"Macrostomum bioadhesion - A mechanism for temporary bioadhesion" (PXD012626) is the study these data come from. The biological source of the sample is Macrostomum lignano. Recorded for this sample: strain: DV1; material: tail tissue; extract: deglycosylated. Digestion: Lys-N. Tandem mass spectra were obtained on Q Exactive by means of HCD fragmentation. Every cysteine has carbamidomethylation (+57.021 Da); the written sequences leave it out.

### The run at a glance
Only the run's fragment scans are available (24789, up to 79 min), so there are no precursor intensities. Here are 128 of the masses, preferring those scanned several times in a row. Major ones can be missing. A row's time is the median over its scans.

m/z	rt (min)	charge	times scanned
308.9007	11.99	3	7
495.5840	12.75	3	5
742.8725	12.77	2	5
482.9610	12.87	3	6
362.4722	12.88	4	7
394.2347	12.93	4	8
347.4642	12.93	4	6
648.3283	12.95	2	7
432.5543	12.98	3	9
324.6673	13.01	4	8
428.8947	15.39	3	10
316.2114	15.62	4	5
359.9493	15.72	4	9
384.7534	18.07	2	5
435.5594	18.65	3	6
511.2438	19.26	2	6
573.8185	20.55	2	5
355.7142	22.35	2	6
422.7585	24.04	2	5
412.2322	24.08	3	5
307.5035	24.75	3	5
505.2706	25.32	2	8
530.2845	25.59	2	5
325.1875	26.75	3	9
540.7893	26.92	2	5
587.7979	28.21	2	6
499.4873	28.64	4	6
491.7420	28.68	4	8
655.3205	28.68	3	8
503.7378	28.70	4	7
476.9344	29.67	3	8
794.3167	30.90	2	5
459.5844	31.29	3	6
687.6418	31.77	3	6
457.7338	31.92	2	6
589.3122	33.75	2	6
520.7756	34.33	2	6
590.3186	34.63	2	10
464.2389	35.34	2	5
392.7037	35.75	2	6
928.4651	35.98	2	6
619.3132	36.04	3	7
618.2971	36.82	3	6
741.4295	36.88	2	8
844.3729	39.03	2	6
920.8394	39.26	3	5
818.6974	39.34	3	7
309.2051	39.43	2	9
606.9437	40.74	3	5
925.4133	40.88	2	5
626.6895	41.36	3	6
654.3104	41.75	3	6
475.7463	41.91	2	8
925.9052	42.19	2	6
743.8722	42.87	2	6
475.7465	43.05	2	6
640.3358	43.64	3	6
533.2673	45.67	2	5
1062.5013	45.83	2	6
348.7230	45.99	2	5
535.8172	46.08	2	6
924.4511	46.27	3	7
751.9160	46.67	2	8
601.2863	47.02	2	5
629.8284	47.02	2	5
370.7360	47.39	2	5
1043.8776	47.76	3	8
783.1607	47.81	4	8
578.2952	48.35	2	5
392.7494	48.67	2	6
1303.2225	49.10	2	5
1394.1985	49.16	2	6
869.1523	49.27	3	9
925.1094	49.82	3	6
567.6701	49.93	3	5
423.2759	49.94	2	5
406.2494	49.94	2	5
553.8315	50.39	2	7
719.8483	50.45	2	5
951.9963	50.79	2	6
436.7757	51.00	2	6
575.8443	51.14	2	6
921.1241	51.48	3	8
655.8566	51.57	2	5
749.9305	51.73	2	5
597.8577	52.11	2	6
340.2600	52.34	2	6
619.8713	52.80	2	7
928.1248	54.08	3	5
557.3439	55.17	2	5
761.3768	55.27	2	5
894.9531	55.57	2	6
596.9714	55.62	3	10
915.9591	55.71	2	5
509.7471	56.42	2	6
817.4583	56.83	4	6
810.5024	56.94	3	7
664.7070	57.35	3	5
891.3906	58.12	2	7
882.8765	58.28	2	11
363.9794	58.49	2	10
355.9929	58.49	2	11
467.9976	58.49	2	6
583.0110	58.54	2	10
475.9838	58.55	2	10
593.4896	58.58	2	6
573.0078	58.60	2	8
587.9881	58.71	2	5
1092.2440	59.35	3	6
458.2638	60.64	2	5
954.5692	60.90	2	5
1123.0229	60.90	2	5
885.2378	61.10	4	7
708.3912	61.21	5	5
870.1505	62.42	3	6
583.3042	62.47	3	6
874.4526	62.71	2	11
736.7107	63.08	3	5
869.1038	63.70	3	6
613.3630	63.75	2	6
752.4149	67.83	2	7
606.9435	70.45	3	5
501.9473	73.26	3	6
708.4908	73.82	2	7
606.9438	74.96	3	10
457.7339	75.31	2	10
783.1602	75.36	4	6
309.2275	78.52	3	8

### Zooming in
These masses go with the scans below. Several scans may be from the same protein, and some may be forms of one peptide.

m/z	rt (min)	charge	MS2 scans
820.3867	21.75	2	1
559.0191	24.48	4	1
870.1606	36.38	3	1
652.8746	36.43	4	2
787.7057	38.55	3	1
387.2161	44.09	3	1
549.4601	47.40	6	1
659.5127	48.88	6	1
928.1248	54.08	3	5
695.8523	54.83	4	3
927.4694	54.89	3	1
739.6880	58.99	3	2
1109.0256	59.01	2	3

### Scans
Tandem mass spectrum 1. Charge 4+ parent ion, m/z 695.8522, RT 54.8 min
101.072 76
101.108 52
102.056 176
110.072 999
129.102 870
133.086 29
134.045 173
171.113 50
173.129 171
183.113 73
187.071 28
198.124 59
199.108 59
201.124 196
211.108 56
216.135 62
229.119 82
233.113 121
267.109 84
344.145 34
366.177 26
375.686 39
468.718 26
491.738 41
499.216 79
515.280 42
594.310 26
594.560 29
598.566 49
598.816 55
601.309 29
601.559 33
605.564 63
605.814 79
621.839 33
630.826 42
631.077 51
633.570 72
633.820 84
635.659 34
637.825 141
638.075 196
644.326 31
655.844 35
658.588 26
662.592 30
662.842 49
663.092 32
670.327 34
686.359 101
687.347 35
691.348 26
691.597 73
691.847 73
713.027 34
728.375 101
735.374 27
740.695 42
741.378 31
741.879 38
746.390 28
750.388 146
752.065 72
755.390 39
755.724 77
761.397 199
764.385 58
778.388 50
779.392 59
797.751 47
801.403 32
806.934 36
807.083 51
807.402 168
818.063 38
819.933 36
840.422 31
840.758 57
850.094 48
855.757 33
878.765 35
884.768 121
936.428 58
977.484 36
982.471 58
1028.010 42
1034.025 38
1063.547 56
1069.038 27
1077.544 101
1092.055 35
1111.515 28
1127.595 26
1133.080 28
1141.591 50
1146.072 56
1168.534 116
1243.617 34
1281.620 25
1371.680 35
Assigned peaks:
101.07,Imm-Q
101.11,a1
102.06,Imm-E
110.07,Imm-H
134.05,y1
171.11,internal-LG
173.13,internal-SL-CO
183.11,internal-SL-H2O
187.07,internal-AD
198.12,b2-H2O
199.11,b2-NH3
201.12,internal-SL
216.14,b2
229.12,internal-DL
233.11,y2
267.11,internal-HE
344.15,y3-H2O
366.18,internal-VHE
491.74,y9²⁺
499.22,y4
515.28,b5
621.84,b11²⁺
644.33,b6
686.36,b12²⁺
691.35,p-H2O⁴⁺
691.60,p-NH3⁴⁺
691.85,p-NH3⁴⁺ 13C
713.03,y19³⁺
728.38,b20³⁺
741.38,b13-H2O²⁺
741.88,b13-NH3²⁺
750.39,b13²⁺
761.40,b21³⁺
806.93,b14²⁺
807.08,b22³⁺
818.06,y22³⁺
850.09,b23³⁺
855.76,y23³⁺
884.77,y24³⁺
982.47,y9
1069.04,y19²⁺
1092.06,b20²⁺
1111.52,y10
1133.08,b21-NH3²⁺
1141.59,b21²⁺
1168.53,y11
1281.62,y12
Candidate: KSLADEIRDLTEQLGEGGRNVHEVD, probability 99%

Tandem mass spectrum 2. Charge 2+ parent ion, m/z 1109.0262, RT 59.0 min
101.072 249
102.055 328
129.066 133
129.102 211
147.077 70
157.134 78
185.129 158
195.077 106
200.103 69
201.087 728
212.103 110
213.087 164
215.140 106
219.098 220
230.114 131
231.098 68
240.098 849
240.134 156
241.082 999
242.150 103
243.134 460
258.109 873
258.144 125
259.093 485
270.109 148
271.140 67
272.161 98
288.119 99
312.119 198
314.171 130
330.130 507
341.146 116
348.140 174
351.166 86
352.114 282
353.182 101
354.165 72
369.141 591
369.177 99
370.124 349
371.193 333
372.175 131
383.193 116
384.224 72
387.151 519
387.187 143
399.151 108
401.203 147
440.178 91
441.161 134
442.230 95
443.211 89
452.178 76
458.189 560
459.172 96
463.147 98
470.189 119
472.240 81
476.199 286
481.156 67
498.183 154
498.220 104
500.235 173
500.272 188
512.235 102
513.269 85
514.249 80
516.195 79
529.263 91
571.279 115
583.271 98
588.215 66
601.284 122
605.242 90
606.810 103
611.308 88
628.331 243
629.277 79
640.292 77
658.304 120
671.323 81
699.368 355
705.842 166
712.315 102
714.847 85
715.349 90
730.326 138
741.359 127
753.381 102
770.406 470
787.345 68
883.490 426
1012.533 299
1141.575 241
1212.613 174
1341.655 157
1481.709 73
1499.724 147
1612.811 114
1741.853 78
Assigned peaks:
101.07,Imm-Q
102.06,Imm-E
201.09,y2-H2O
219.10,y2
240.13,b2-H2O
258.14,b2
270.11,internal-AES-H2O
271.14,internal-QAA
272.16,internal-SAL
288.12,internal-AES
314.17,internal-ALE
330.13,y3-H2O
348.14,y3
353.18,internal-ELQ-H2O
354.17,internal-EEL-H2O
369.14,internal-EQE-H2O
369.18,b3-H2O
371.19,internal-ELQ
372.18,internal-EEL
384.22,internal-LQAA
387.15,internal-EQE
387.19,b3
401.20,internal-ESAL
442.23,internal-ELQA
443.21,internal-ALEE
458.19,y4-H2O
459.17,y4-NH3
476.20,y4
500.24,internal-EELQ
500.27,b4
516.20,internal-EQEE
588.22,y5-NH3
605.24,y5
606.81,b11²⁺
611.31,b5-NH3
628.33,b5
699.37,b6
705.84,b13-H2O²⁺
714.85,b13²⁺
715.35,b13²⁺ 13C
741.36,b14-H2O²⁺
753.38,b7-NH3
770.41,b7
883.49,b8
1012.53,b9
1141.58,b10
1212.61,b11
1341.66,b12
1481.71,b14-H2O
1499.72,b14
1612.81,b15
1741.85,b16
Candidate: KEELQAALEEAESALEQEEA, probability 99%

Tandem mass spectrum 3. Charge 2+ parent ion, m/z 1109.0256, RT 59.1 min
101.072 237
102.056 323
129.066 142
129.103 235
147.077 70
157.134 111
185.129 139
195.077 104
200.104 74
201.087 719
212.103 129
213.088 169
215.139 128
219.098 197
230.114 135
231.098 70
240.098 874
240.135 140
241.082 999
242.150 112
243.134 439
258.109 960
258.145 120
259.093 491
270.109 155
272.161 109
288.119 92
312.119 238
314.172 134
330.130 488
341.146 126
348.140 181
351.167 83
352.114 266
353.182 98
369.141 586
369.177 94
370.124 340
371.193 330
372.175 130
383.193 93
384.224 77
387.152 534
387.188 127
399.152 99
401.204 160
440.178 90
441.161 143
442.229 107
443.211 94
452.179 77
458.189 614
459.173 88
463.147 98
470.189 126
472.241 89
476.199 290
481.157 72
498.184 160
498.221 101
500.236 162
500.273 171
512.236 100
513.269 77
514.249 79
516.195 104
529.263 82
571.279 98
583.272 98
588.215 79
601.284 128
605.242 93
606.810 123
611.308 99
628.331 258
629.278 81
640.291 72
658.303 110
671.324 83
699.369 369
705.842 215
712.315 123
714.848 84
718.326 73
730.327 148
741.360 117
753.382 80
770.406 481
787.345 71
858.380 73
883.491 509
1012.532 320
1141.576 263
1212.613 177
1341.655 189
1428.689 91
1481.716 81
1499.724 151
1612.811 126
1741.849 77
Same precursor as scan 2 and at about the same time. The peaks in common include scan 2's b13²⁺, b14, b15, b16, y2, y3, y4 and y5.
Assigned peaks:
101.07,Imm-Q
102.06,Imm-E
201.09,y2-H2O
219.10,y2
240.14,b2-H2O
258.15,b2
270.11,internal-AES-H2O
272.16,internal-SAL
288.12,internal-AES
314.17,internal-ALE
330.13,y3-H2O
348.14,y3
353.18,internal-ELQ-H2O
369.14,internal-EQE-H2O
369.18,b3-H2O
371.19,internal-ELQ
372.18,internal-EEL
384.22,internal-LQAA
387.15,internal-EQE
387.19,b3
401.20,internal-ESAL
442.23,internal-ELQA
443.21,internal-ALEE
458.19,y4-H2O
459.17,y4-NH3
476.20,y4
500.24,internal-EELQ
500.27,b4
516.20,internal-EQEE
588.22,y5-NH3
605.24,y5
606.81,b11²⁺
611.31,b5-NH3
628.33,b5
699.37,b6
705.84,b13-H2O²⁺
714.85,b13²⁺
718.33,y6
741.36,b14-H2O²⁺
753.38,b7-NH3
770.41,b7
858.38,y8-H2O
883.49,b8
1012.53,b9
1141.58,b10
1212.61,b11
1341.66,b12
1428.69,b13
1481.72,b14-H2O
1499.72,b14
1612.81,b15
1741.85,b16
Candidate: KEELQAALEEAESALEQEEA, probability 99%

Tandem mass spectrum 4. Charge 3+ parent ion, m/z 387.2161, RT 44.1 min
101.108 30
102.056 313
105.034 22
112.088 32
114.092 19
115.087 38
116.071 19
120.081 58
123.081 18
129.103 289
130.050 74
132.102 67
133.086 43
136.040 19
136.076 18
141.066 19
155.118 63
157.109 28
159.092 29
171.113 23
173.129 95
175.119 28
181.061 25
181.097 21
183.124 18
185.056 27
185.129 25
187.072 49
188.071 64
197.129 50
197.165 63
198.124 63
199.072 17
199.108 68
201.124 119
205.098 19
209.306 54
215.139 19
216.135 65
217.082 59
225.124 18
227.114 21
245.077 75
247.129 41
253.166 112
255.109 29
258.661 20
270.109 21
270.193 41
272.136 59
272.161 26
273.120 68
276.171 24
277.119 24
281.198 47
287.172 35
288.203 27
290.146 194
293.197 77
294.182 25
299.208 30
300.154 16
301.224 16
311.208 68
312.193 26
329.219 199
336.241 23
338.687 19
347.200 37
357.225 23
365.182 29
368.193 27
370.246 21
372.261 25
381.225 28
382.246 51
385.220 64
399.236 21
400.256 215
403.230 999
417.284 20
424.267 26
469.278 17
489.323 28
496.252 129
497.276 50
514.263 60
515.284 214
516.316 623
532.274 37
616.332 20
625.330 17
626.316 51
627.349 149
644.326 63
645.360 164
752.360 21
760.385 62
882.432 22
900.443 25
Against scan 1, this peptide measures about 1620.75 Da lighter. The peaks in common include that scan's b2, b5 and b6. Shifted by that mass, divided by the ion's charge: scan 1's y19²⁺ to 258.66 (y4²⁺ here).
Assigned peaks:
101.11,a1
102.06,Imm-E
112.09,Imm-R-NH3
114.09,y1-H2O
132.10,y1
173.13,internal-SL-CO
185.13,internal-LA
187.07,internal-AD
198.12,b2-H2O
199.11,b2-NH3
201.12,internal-SL
216.14,b2
217.08,internal-DE-CO
245.08,internal-DE
247.13,y2
258.66,y4²⁺
270.19,internal-IR
272.14,internal-RD
272.16,internal-SLA
300.15,internal-LAD
301.22,a3
311.21,b3-H2O
312.19,b3-NH3
329.22,b3
372.26,a4
381.23,internal-EIR-H2O
382.25,b4-H2O
385.22,y3-H2O
399.24,internal-EIR
400.26,b4
403.23,y3
497.28,b5-H2O
514.26,internal-DEIR
515.28,b5
516.32,y4
616.33,a6
626.32,b6-H2O
627.35,y5-H2O
644.33,b6
645.36,y5
760.39,y6
Candidate: KSLADEIRDL, probability 99%

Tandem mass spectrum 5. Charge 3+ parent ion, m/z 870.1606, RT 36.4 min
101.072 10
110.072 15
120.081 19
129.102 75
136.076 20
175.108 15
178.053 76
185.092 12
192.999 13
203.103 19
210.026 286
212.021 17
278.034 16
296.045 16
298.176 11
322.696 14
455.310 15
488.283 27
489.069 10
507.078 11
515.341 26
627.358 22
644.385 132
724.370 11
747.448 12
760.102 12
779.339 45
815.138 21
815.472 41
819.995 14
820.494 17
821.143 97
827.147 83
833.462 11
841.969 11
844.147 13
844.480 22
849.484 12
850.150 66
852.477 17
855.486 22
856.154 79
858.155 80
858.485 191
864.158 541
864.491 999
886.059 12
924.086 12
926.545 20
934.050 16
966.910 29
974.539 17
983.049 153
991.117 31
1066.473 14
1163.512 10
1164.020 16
Assigned peaks:
101.07,Imm-Q
322.70,y5²⁺
455.31,b4
488.28,y4
627.36,y5-NH3
644.39,y5
747.45,b13²⁺
833.46,y14-NH3²⁺
841.97,y14²⁺
864.16,p-H2O³⁺
864.49,p-NH3³⁺
926.55,b8
974.54,b17-NH3²⁺
983.05,b17²⁺
Candidate: KVARTQLELAQVRQDIDRRIAE, probability 60%

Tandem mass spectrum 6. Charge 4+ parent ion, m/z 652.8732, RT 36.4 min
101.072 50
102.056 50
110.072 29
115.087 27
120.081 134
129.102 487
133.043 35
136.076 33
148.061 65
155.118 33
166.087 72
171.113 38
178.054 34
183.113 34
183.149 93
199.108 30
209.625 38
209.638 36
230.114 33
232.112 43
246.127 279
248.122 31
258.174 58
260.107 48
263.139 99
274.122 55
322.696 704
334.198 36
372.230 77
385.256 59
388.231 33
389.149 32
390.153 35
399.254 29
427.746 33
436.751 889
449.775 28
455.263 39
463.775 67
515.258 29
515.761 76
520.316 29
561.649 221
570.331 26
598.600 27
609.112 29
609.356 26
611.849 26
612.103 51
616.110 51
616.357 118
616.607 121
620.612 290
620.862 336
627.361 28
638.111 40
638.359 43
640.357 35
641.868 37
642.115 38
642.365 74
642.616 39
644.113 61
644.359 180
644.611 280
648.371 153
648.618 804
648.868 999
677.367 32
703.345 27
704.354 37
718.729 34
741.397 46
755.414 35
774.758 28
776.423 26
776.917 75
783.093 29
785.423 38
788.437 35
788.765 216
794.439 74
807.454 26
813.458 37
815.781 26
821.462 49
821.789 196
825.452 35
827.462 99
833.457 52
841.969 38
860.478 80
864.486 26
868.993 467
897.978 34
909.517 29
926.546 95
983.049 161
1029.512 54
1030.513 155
Assigned peaks:
101.07,Imm-Q
102.06,Imm-E
148.06,y1
171.11,internal-VA
230.11,internal-TQ
322.70,y5²⁺
334.20,b6-NH3²⁺
399.25,b7²⁺
427.75,y7-H2O²⁺
436.75,y7²⁺
455.26,b8-NH3²⁺
463.78,b8²⁺
520.32,b9²⁺
561.65,y14³⁺
627.36,y5-NH3
648.37,p-H2O⁴⁺
648.62,p-NH3⁴⁺
648.87,p-NH3⁴⁺ 13C
677.37,y11-NH3²⁺
718.73,y18³⁺
741.40,y6-H2O
776.42,y13-H2O²⁺
776.92,y13-NH3²⁺
785.42,y13²⁺
794.44,y20³⁺
827.46,y21³⁺
833.46,y14-NH3²⁺
841.97,y14²⁺
860.48,b15-NH3²⁺
868.99,b15²⁺
897.98,y15-NH3²⁺
909.52,b8-NH3
926.55,b8
983.05,b17²⁺
Candidate: KVARTQLELAQVRQDIDRRIAE, probability 90%

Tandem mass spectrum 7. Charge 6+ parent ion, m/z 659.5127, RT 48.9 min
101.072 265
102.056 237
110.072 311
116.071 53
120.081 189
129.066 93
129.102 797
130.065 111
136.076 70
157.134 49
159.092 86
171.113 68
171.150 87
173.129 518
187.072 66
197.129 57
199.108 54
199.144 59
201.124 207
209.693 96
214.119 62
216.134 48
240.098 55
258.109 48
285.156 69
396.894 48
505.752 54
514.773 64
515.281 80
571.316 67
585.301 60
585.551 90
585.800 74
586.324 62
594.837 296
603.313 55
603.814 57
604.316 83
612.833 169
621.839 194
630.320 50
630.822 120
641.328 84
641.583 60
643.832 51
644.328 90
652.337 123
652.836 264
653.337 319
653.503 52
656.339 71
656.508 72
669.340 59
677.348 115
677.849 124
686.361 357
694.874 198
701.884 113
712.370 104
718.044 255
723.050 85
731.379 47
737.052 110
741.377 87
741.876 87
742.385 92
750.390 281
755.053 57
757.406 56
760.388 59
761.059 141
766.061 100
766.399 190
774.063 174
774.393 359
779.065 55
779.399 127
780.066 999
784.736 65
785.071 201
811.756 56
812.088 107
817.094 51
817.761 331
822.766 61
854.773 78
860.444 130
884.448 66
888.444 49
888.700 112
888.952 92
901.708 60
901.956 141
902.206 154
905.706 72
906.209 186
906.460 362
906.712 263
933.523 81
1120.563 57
Assigned peaks:
101.07,Imm-Q
102.06,Imm-E
110.07,Imm-H
199.11,b2-NH3
216.13,b2
396.89,y9³⁺
514.77,b9²⁺
515.28,b5
571.32,b10²⁺
586.32,y9-NH3²⁺
594.84,y9²⁺
612.83,b11-H2O²⁺
621.84,b11²⁺
643.83,y10-NH3²⁺
644.33,b6
656.34,p-NH3⁶⁺
656.51,p-NH3⁶⁺ 13C
677.35,b12-H2O²⁺
677.85,b12-NH3²⁺
686.36,b12²⁺
701.88,y11²⁺
718.04,y18³⁺
741.88,b13-NH3²⁺
742.39,b13-NH3²⁺ 13C
750.39,b13²⁺
757.41,b7
761.06,y19³⁺
766.40,y12²⁺
780.07,y20³⁺
817.76,y21³⁺
860.44,y22³⁺
Candidate: KSLADEIRDLTEQLGEGGRNVHEVDKARRRLEME as its M+2 isotope, probability 85%

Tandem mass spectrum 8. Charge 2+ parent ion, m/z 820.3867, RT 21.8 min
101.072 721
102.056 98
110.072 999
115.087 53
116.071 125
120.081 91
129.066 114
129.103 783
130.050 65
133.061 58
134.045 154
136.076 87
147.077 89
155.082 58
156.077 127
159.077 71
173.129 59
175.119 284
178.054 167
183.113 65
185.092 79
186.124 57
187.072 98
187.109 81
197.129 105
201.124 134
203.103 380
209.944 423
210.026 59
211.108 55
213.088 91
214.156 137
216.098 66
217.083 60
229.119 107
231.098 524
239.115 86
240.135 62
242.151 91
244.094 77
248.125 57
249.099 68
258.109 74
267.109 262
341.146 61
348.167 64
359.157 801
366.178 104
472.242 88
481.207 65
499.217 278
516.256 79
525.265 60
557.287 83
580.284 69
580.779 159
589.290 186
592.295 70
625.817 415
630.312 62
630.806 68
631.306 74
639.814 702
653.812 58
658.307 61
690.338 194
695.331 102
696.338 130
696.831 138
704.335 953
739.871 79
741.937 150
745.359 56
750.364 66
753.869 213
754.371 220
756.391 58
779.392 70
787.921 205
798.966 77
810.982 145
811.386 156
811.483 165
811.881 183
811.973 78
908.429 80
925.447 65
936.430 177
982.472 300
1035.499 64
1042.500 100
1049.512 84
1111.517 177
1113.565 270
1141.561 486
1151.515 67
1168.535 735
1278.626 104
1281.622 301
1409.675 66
Compared with scan 1, the neutral mass is about 1140.62 Da lighter. Shared peaks include that scan's y1, y4, y9, y10, y11 and y12.
Assigned peaks:
101.07,Imm-Q
102.06,Imm-E
110.07,Imm-H
134.05,y1
159.08,internal-GE-CO
187.07,internal-GE
201.12,internal-EV-CO
203.10,a2
211.11,internal-EV-H2O
213.09,b2-H2O
214.16,internal-QL-CO
229.12,internal-EV
231.10,b2
239.12,internal-HE-CO
242.15,internal-QL
244.09,internal-GEG
249.10,internal-HE-H2O
258.11,internal-EQ
267.11,internal-HE
341.15,b3-H2O
348.17,internal-VHE-H2O
359.16,b3
366.18,internal-VHE
472.24,b4
481.21,y4-H2O
499.22,y4
630.31,a6
630.81,b12-H2O²⁺
631.31,b12-NH3²⁺
639.81,b12²⁺
658.31,b6
695.33,b13-H2O²⁺
696.34,y13-H2O²⁺
696.83,y13-NH3²⁺
704.34,b13²⁺
745.36,b14-NH3²⁺
753.87,b14²⁺
754.37,b14²⁺ 13C
811.39,p-H2O²⁺
811.88,p-NH3²⁺
908.43,y8-NH3
925.45,y8
982.47,y9
1042.50,b10
1111.52,y10
1113.57,a11
1141.56,b11
1151.52,y11-NH3
1168.54,y11
1278.63,b12
1281.62,y12
1409.68,y13
Candidate: TEQLGEGGRNVHEVD, probability 99%

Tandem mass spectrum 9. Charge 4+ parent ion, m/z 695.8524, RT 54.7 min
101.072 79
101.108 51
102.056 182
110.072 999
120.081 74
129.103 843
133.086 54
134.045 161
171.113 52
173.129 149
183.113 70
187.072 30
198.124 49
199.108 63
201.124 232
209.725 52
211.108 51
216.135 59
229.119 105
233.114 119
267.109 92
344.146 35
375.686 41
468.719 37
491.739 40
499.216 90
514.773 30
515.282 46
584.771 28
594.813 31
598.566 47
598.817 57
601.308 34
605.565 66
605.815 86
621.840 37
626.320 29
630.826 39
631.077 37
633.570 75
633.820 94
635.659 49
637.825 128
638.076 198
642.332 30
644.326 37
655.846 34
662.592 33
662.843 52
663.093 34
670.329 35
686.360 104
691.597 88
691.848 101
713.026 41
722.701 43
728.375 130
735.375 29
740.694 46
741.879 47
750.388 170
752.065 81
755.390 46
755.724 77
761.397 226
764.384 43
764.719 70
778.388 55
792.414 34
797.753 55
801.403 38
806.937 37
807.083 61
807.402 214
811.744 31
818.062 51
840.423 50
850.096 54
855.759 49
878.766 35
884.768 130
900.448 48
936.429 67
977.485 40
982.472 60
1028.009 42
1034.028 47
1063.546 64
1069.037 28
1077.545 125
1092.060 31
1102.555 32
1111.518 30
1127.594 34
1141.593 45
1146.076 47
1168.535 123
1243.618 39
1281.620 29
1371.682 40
The same precursor as scan 1 and at about the same time. Recurring here: scan 1's y10, y11, y12, y19²⁺, y19³⁺, y22³⁺, y23³⁺ and y24³⁺.
Assigned peaks:
101.07,Imm-Q
101.11,a1
102.06,Imm-E
110.07,Imm-H
134.05,y1
171.11,internal-LG
173.13,internal-SL-CO
183.11,internal-SL-H2O
187.07,internal-AD
198.12,b2-H2O
199.11,b2-NH3
201.12,internal-SL
216.14,b2
229.12,internal-DL
233.11,y2
267.11,internal-HE
344.15,y3-H2O
491.74,y9²⁺
499.22,y4
514.77,b9²⁺
515.28,b5
584.77,y11²⁺
621.84,b11²⁺
626.32,b6-H2O
644.33,b6
686.36,b12²⁺
691.60,p-NH3⁴⁺
691.85,p-NH3⁴⁺ 13C
713.03,y19³⁺
728.38,b20³⁺
741.88,b13-NH3²⁺
750.39,b13²⁺
761.40,b21³⁺
806.94,b14²⁺
807.08,b22³⁺
818.06,y22³⁺
850.10,b23³⁺
855.76,y23³⁺
884.77,y24³⁺
982.47,y9
1069.04,y19²⁺
1092.06,b20²⁺
1111.52,y10
1141.59,b21²⁺
1168.54,y11
1281.62,y12
Candidate: KSLADEIRDLTEQLGEGGRNVHEVD, probability 99%

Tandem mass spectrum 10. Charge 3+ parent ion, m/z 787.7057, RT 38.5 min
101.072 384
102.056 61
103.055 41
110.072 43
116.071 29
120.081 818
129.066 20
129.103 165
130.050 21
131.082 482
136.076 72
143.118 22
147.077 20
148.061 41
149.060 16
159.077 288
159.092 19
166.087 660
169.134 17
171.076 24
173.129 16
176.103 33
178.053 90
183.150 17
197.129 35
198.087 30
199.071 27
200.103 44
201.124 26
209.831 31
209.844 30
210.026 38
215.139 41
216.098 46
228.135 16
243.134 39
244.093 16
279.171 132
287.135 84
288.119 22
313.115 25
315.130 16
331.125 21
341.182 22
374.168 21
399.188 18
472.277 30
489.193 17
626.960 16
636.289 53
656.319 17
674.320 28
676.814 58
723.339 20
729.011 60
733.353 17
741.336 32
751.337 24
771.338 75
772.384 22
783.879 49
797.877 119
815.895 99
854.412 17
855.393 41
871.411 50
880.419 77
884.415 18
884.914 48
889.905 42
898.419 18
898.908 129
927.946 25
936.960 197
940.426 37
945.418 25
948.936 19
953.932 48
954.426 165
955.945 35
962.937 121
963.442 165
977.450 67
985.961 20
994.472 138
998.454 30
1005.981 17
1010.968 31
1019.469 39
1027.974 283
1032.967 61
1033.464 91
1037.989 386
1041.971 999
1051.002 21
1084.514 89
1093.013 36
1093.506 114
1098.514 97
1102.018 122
Assigned peaks:
101.07,Imm-Q
102.06,Imm-E
120.08,Imm-F
131.08,a2
136.08,Imm-Y
159.08,b2
166.09,y1
198.09,internal-QS-H2O
200.10,internal-AQ
215.14,internal-LE-CO
216.10,internal-QS
243.13,internal-LE
279.17,y2
287.14,b3
288.12,internal-SAE
313.12,internal-QSD-H2O
331.13,internal-QSD
374.17,b4
489.19,b5
772.38,y13²⁺
815.90,y14²⁺
871.41,y15-H2O²⁺
880.42,y15²⁺
889.91,b16-NH3²⁺
898.42,b16²⁺
927.95,y16-H2O²⁺
936.96,y16²⁺
977.45,b18²⁺
985.96,y17-NH3²⁺
994.47,y17²⁺
1032.97,b19-H2O²⁺
1033.46,b19-NH3²⁺
1037.99,y18²⁺
1041.97,b19²⁺
1093.01,y19-H2O²⁺
1093.51,y19-NH3²⁺
1098.51,b20²⁺
1102.02,y19²⁺
Candidate: SAQSDLESTQRESRGYSAEIF, probability 99%

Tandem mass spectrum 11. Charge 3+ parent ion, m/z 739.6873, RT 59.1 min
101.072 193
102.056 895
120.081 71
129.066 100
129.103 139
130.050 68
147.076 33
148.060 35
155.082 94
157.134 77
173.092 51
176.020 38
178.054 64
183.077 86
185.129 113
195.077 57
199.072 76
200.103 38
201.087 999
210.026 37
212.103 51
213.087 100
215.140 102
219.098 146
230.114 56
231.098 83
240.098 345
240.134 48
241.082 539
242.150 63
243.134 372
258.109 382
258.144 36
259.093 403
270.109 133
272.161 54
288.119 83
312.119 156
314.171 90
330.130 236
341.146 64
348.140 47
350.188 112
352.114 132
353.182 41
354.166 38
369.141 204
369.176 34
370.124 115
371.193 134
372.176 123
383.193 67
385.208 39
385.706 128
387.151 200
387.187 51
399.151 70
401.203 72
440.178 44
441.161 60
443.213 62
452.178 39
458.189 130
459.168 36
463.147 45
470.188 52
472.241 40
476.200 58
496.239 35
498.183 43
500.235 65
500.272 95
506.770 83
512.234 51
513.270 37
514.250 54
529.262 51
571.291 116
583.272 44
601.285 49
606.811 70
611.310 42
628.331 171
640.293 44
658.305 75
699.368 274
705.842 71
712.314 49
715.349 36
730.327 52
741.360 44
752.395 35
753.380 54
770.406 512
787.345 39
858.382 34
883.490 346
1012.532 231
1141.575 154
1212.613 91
The same neutral mass as scan 2, in a different charge state and at about the same time. Shared peaks include that scan's b8, b9, b10, b11, b11²⁺, y2, y3 and y4.
Assigned peaks:
101.07,Imm-Q
102.06,Imm-E
201.09,y2-H2O
219.10,y2
240.13,b2-H2O
258.14,b2
270.11,internal-AES-H2O
272.16,internal-SAL
288.12,internal-AES
314.17,internal-ALE
330.13,y3-H2O
348.14,y3
350.19,b6²⁺
353.18,internal-ELQ-H2O
354.17,internal-EEL-H2O
369.14,internal-EQE-H2O
369.18,b3-H2O
371.19,internal-ELQ
372.18,internal-EEL
385.21,internal-AALE
385.71,b7²⁺
387.15,internal-EQE
387.19,b3
401.20,internal-ESAL
443.21,internal-ALEE
458.19,y4-H2O
476.20,y4
500.24,internal-EELQ
500.27,b4
506.77,b9²⁺
571.29,b10²⁺
606.81,b11²⁺
611.31,b5-NH3
628.33,b5
699.37,b6
705.84,b13-H2O²⁺
741.36,b14-H2O²⁺
752.40,b7-H2O
753.38,b7-NH3
770.41,b7
858.38,y8-H2O
883.49,b8
1012.53,b9
1141.58,b10
1212.61,b11
Candidate: KEELQAALEEAESALEQEEA, probability 99%

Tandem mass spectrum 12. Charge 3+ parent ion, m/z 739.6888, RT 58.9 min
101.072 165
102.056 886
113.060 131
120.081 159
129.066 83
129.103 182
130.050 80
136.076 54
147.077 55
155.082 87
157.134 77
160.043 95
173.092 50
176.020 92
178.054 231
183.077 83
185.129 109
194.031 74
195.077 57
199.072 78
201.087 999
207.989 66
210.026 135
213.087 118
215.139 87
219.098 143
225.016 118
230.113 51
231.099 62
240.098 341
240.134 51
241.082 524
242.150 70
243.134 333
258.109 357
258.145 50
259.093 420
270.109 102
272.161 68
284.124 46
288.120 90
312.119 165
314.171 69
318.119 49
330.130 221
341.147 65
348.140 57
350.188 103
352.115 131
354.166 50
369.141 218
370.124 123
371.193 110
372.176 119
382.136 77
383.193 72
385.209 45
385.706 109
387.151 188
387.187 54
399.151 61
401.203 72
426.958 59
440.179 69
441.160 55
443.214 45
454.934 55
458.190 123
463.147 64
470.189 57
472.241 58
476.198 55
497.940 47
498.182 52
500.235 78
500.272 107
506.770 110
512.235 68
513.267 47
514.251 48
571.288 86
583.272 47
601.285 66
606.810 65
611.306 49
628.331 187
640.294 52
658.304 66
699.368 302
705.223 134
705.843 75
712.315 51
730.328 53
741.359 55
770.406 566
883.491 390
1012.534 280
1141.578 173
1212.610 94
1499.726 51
Same precursor as scan 11 and at about the same time. The peaks in common include that scan's b9²⁺, b10, b10²⁺, b11, b11²⁺, y2, y3 and y4.
Assigned peaks:
101.07,Imm-Q
102.06,Imm-E
201.09,y2-H2O
219.10,y2
240.13,b2-H2O
258.15,b2
270.11,internal-AES-H2O
272.16,internal-SAL
288.12,internal-AES
314.17,internal-ALE
330.13,y3-H2O
348.14,y3
350.19,b6²⁺
354.17,internal-EEL-H2O
369.14,internal-EQE-H2O
371.19,internal-ELQ
372.18,internal-EEL
385.21,internal-AALE
385.71,b7²⁺
387.15,internal-EQE
387.19,b3
401.20,internal-ESAL
443.21,internal-ALEE
458.19,y4-H2O
476.20,y4
500.24,internal-EELQ
500.27,b4
506.77,b9²⁺
571.29,b10²⁺
606.81,b11²⁺
611.31,b5-NH3
628.33,b5
699.37,b6
705.84,b13-H2O²⁺
741.36,b14-H2O²⁺
770.41,b7
883.49,b8
1012.53,b9
1141.58,b10
1212.61,b11
1499.73,b14
Candidate: KEELQAALEEAESALEQEEA, probability 99%

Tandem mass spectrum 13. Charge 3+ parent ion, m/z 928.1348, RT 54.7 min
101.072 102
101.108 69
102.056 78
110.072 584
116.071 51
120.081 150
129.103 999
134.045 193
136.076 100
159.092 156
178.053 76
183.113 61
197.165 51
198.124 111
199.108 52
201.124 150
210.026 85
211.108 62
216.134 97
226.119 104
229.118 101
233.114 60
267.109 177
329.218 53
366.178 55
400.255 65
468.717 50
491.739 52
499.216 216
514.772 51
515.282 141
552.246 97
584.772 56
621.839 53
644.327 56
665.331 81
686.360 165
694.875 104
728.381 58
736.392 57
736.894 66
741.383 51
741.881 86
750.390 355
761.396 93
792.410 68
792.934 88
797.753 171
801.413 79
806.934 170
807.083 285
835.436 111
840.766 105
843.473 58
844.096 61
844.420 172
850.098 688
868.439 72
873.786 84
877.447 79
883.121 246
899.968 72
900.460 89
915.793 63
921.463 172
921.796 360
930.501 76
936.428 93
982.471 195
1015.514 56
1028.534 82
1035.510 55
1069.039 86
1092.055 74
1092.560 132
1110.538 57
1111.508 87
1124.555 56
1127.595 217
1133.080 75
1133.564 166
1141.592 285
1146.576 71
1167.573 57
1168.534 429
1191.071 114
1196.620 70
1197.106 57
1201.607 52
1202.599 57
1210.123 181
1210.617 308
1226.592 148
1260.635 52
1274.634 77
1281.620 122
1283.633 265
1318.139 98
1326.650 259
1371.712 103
Assigned peaks:
101.07,Imm-Q
101.11,a1
102.06,Imm-E
110.07,Imm-H
134.05,y1
183.11,internal-SL-H2O
198.12,b2-H2O
199.11,b2-NH3
201.12,internal-SL
216.13,b2
229.12,internal-DL
233.11,y2
267.11,internal-HE
329.22,b3
366.18,internal-VHE
400.26,b4
491.74,y9²⁺
499.22,y4
514.77,b9²⁺
515.28,b5
584.77,y11²⁺
621.84,b11²⁺
644.33,b6
686.36,b12²⁺
741.38,b13-H2O²⁺
741.88,b13-NH3²⁺
750.39,b13²⁺
806.93,b14²⁺
835.44,b15²⁺
899.97,b16²⁺
921.46,p-H2O³⁺
921.80,p-NH3³⁺
982.47,y9
1028.53,b9
1069.04,y19²⁺
1092.06,b20²⁺
1092.56,b20²⁺ 13C
1111.51,y10
1124.56,y20-H2O²⁺
1133.08,b21-NH3²⁺
1133.56,y20²⁺
1141.59,b21²⁺
1168.53,y11
1191.07,y21²⁺
1201.61,b22-NH3²⁺
1210.12,b22²⁺
1210.62,b22²⁺ 13C
1226.59,y22²⁺
1274.63,b23²⁺
1281.62,y12
1318.14,y24-NH3²⁺
1326.65,y24²⁺
1371.71,b12
Candidate: KSLADEIRDLTEQLGEGGRNVHEVD as its M+2 isotope, probability 99%

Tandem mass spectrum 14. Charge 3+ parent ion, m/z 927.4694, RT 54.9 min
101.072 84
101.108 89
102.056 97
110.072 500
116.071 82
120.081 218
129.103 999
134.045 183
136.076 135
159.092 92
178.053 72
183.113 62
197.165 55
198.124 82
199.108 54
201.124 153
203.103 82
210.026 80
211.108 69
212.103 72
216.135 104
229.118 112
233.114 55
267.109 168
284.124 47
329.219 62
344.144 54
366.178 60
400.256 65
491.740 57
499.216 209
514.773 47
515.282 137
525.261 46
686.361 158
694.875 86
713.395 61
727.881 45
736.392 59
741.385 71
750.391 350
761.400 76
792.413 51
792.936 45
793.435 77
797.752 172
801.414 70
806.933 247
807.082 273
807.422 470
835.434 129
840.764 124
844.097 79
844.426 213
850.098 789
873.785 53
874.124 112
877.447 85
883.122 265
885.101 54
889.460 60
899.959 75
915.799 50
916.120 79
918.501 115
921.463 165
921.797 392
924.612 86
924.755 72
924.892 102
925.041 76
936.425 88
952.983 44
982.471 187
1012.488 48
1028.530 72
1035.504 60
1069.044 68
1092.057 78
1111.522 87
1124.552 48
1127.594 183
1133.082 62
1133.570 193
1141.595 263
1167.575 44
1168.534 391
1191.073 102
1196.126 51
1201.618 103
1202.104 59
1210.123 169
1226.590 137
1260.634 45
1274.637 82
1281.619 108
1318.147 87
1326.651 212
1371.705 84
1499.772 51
Same neutral mass as scan 9, in a different charge state and at about the same time. Recurring here: that scan's y2, y4, y9, y9²⁺, y10, y11, y12 and y19²⁺.
Assigned peaks:
101.07,Imm-Q
101.11,a1
102.06,Imm-E
110.07,Imm-H
134.05,y1
183.11,internal-SL-H2O
198.12,b2-H2O
199.11,b2-NH3
201.12,internal-SL
216.14,b2
229.12,internal-DL
233.11,y2
267.11,internal-HE
329.22,b3
344.14,y3-H2O
366.18,internal-VHE
400.26,b4
491.74,y9²⁺
499.22,y4
514.77,b9²⁺
515.28,b5
686.36,b12²⁺
741.39,b13-H2O²⁺
750.39,b13²⁺
806.93,b14²⁺
899.96,b16²⁺
921.46,p-H2O³⁺
921.80,p-NH3³⁺
982.47,y9
1012.49,y18²⁺
1028.53,b9
1069.04,y19²⁺
1092.06,b20²⁺
1111.52,y10
1124.55,y20-H2O²⁺
1133.08,b21-NH3²⁺
1141.60,b21²⁺
1168.53,y11
1191.07,y21²⁺
1201.62,b22-NH3²⁺
1210.12,b22²⁺
1226.59,y22²⁺
1274.64,b23²⁺
1281.62,y12
1318.15,y24-NH3²⁺
1326.65,y24²⁺
1371.71,b12
1499.77,b13
Candidate: KSLADEIRDLTEQLGEGGRNVHEVD, probability 99%

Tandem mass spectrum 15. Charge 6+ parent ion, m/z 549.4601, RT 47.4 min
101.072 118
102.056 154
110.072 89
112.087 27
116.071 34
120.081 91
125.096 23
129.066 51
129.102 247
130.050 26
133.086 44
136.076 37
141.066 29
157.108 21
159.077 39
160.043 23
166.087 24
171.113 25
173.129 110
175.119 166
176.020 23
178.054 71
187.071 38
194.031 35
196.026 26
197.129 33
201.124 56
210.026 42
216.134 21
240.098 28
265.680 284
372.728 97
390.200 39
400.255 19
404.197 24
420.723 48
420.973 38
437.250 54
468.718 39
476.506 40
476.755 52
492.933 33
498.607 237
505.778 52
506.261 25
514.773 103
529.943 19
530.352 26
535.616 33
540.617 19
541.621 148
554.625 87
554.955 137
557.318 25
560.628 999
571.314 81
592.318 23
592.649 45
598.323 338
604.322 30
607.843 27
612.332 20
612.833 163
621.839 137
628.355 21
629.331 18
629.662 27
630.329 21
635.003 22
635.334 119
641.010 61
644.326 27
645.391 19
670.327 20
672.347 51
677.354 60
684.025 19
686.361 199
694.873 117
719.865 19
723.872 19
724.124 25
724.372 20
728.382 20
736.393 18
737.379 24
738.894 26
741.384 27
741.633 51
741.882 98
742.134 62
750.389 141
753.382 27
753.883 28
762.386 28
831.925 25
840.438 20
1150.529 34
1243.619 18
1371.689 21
Compared with scan 14, this peptide measures about 511.33 Da heavier. Recurring here: scan 14's b2, b4, b9²⁺, b12²⁺ and b13²⁺.
Assigned peaks:
101.07,Imm-Q
102.06,Imm-E
110.07,Imm-H
112.09,Imm-R-NH3
157.11,y1-H2O
159.08,internal-AD-CO
171.11,internal-LG
173.13,internal-SL-CO
175.12,y1
187.07,internal-AD
201.12,internal-SL
216.13,b2
265.68,y4²⁺
372.73,y6²⁺
400.26,b4
437.25,y7²⁺
498.61,y13³⁺
505.78,y8²⁺
506.26,b9-NH3²⁺
514.77,b9²⁺
530.35,y4
541.62,y14³⁺
560.63,y15³⁺
571.31,b10²⁺
598.32,y16³⁺
612.33,y10²⁺
612.83,b11-H2O²⁺
621.84,b11²⁺
628.36,y5-NH3
641.01,y17³⁺
644.33,b6
677.35,b12-H2O²⁺
684.03,y18³⁺
686.36,b12²⁺
738.89,y13-NH3²⁺
741.38,b13-H2O²⁺
741.88,b13-NH3²⁺
750.39,b13²⁺
831.93,y15-NH3²⁺
840.44,y15²⁺
Candidate: KSLADEIRDLTEQLGEGGRNVHEVDKARR, probability 99%

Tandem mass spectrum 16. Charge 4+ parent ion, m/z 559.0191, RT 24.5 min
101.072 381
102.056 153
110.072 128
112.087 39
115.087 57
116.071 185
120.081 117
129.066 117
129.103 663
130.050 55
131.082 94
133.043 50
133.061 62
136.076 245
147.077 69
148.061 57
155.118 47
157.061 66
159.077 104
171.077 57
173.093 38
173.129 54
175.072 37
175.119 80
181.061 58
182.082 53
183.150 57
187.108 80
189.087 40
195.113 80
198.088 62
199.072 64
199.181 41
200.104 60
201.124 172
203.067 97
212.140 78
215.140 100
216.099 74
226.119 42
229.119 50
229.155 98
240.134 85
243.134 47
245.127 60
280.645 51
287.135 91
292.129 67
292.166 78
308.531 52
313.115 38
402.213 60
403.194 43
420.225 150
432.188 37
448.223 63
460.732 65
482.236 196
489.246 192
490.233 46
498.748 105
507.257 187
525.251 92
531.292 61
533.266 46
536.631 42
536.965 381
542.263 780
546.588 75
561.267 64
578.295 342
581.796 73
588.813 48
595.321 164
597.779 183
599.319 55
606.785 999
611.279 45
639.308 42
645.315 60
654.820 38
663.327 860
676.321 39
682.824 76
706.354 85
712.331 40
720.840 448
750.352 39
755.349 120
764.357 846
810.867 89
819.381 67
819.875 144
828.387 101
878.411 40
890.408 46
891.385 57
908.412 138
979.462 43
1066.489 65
Assigned peaks:
101.07,Imm-Q
102.06,Imm-E
112.09,Imm-R-NH3
131.08,internal-SA-CO
136.08,Imm-Y
159.08,internal-SA
171.08,internal-ST-H2O
175.07,internal-SD-CO
182.08,y1
189.09,internal-ST
198.09,internal-QS-H2O
200.10,internal-AQ
201.12,internal-DL-CO
203.07,internal-SD
215.14,internal-LE-CO
216.10,internal-QS
229.12,internal-DL
243.13,internal-LE
245.13,b4-H2O²⁺
280.65,b5-H2O²⁺
287.14,internal-QSA
292.13,internal-YQ
292.17,b2
402.21,b3-H2O
403.19,b3-NH3
420.23,b3
448.22,y7²⁺
482.24,y4
489.25,b4-H2O
490.23,b4-NH3
498.75,y8²⁺
507.26,b4
542.26,y9²⁺
561.27,b5-NH3
578.30,b5
597.78,y10-H2O²⁺
606.79,y10²⁺
611.28,y5
654.82,y11-NH3²⁺
663.33,y11²⁺
706.35,b6
712.33,y12-NH3²⁺
720.84,y12²⁺
750.35,y6-NH3
755.35,y13-H2O²⁺
764.36,y13²⁺
819.38,y14-H2O²⁺
819.88,y14-NH3²⁺
828.39,y14²⁺
878.41,y7-NH3
890.41,b8-H2O
891.39,b8-NH3
908.41,b8
979.46,y8-NH3
1066.49,y9-NH3
Candidate: KYQSAQSDLESTQRESRGY, probability 99%

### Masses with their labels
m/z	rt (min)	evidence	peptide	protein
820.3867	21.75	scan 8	TEQLGEGGRNVHEVD	Myosin heavy chain (A0A267EE99)
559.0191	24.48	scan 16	KYQSAQSDLESTQRESRGY	Myosin heavy chain (A0A267EE99)
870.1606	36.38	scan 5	KVARTQLELAQVRQDIDRRIAE (uncertain)	Myosin heavy chain (A0A267EE99), if the peptide is right
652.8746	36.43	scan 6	KVARTQLELAQVRQDIDRRIAE	Myosin heavy chain (A0A267EE99)
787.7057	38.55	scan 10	SAQSDLESTQRESRGYSAEIF	Myosin heavy chain (A0A267EE99)
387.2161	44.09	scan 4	KSLADEIRDL	Myosin heavy chain (A0A267EE99)
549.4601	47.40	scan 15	KSLADEIRDLTEQLGEGGRNVHEVDKARR	Myosin heavy chain (A0A267EE99)
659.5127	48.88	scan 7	KSLADEIRDLTEQLGEGGRNVHEVDKARRRLEME as its M+2 isotope	Myosin heavy chain (A0A267EE99)
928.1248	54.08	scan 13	KSLADEIRDLTEQLGEGGRNVHEVD as its M+2 isotope	Myosin heavy chain (A0A267EE99)
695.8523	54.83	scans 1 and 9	KSLADEIRDLTEQLGEGGRNVHEVD	Myosin heavy chain (A0A267EE99)
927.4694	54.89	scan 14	KSLADEIRDLTEQLGEGGRNVHEVD	Myosin heavy chain (A0A267EE99)
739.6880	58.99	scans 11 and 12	KEELQAALEEAESALEQEEA	Myosin heavy chain (A0A267EE99)
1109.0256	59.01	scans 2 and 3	KEELQAALEEAESALEQEEA	Myosin heavy chain (A0A267EE99)

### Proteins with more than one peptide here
- Scans 1, 2, 3, 4, 6, 7, 8, 9, 10, 11, 12, 13, 14, 15 and 16: 9 peptides of Myosin heavy chain (BOX15_Mlig030327g1, A0A267EE99). These scans cover residues 1456-1479 and 1500-1575 of its 1943 residues. Scan 5 may belong here too.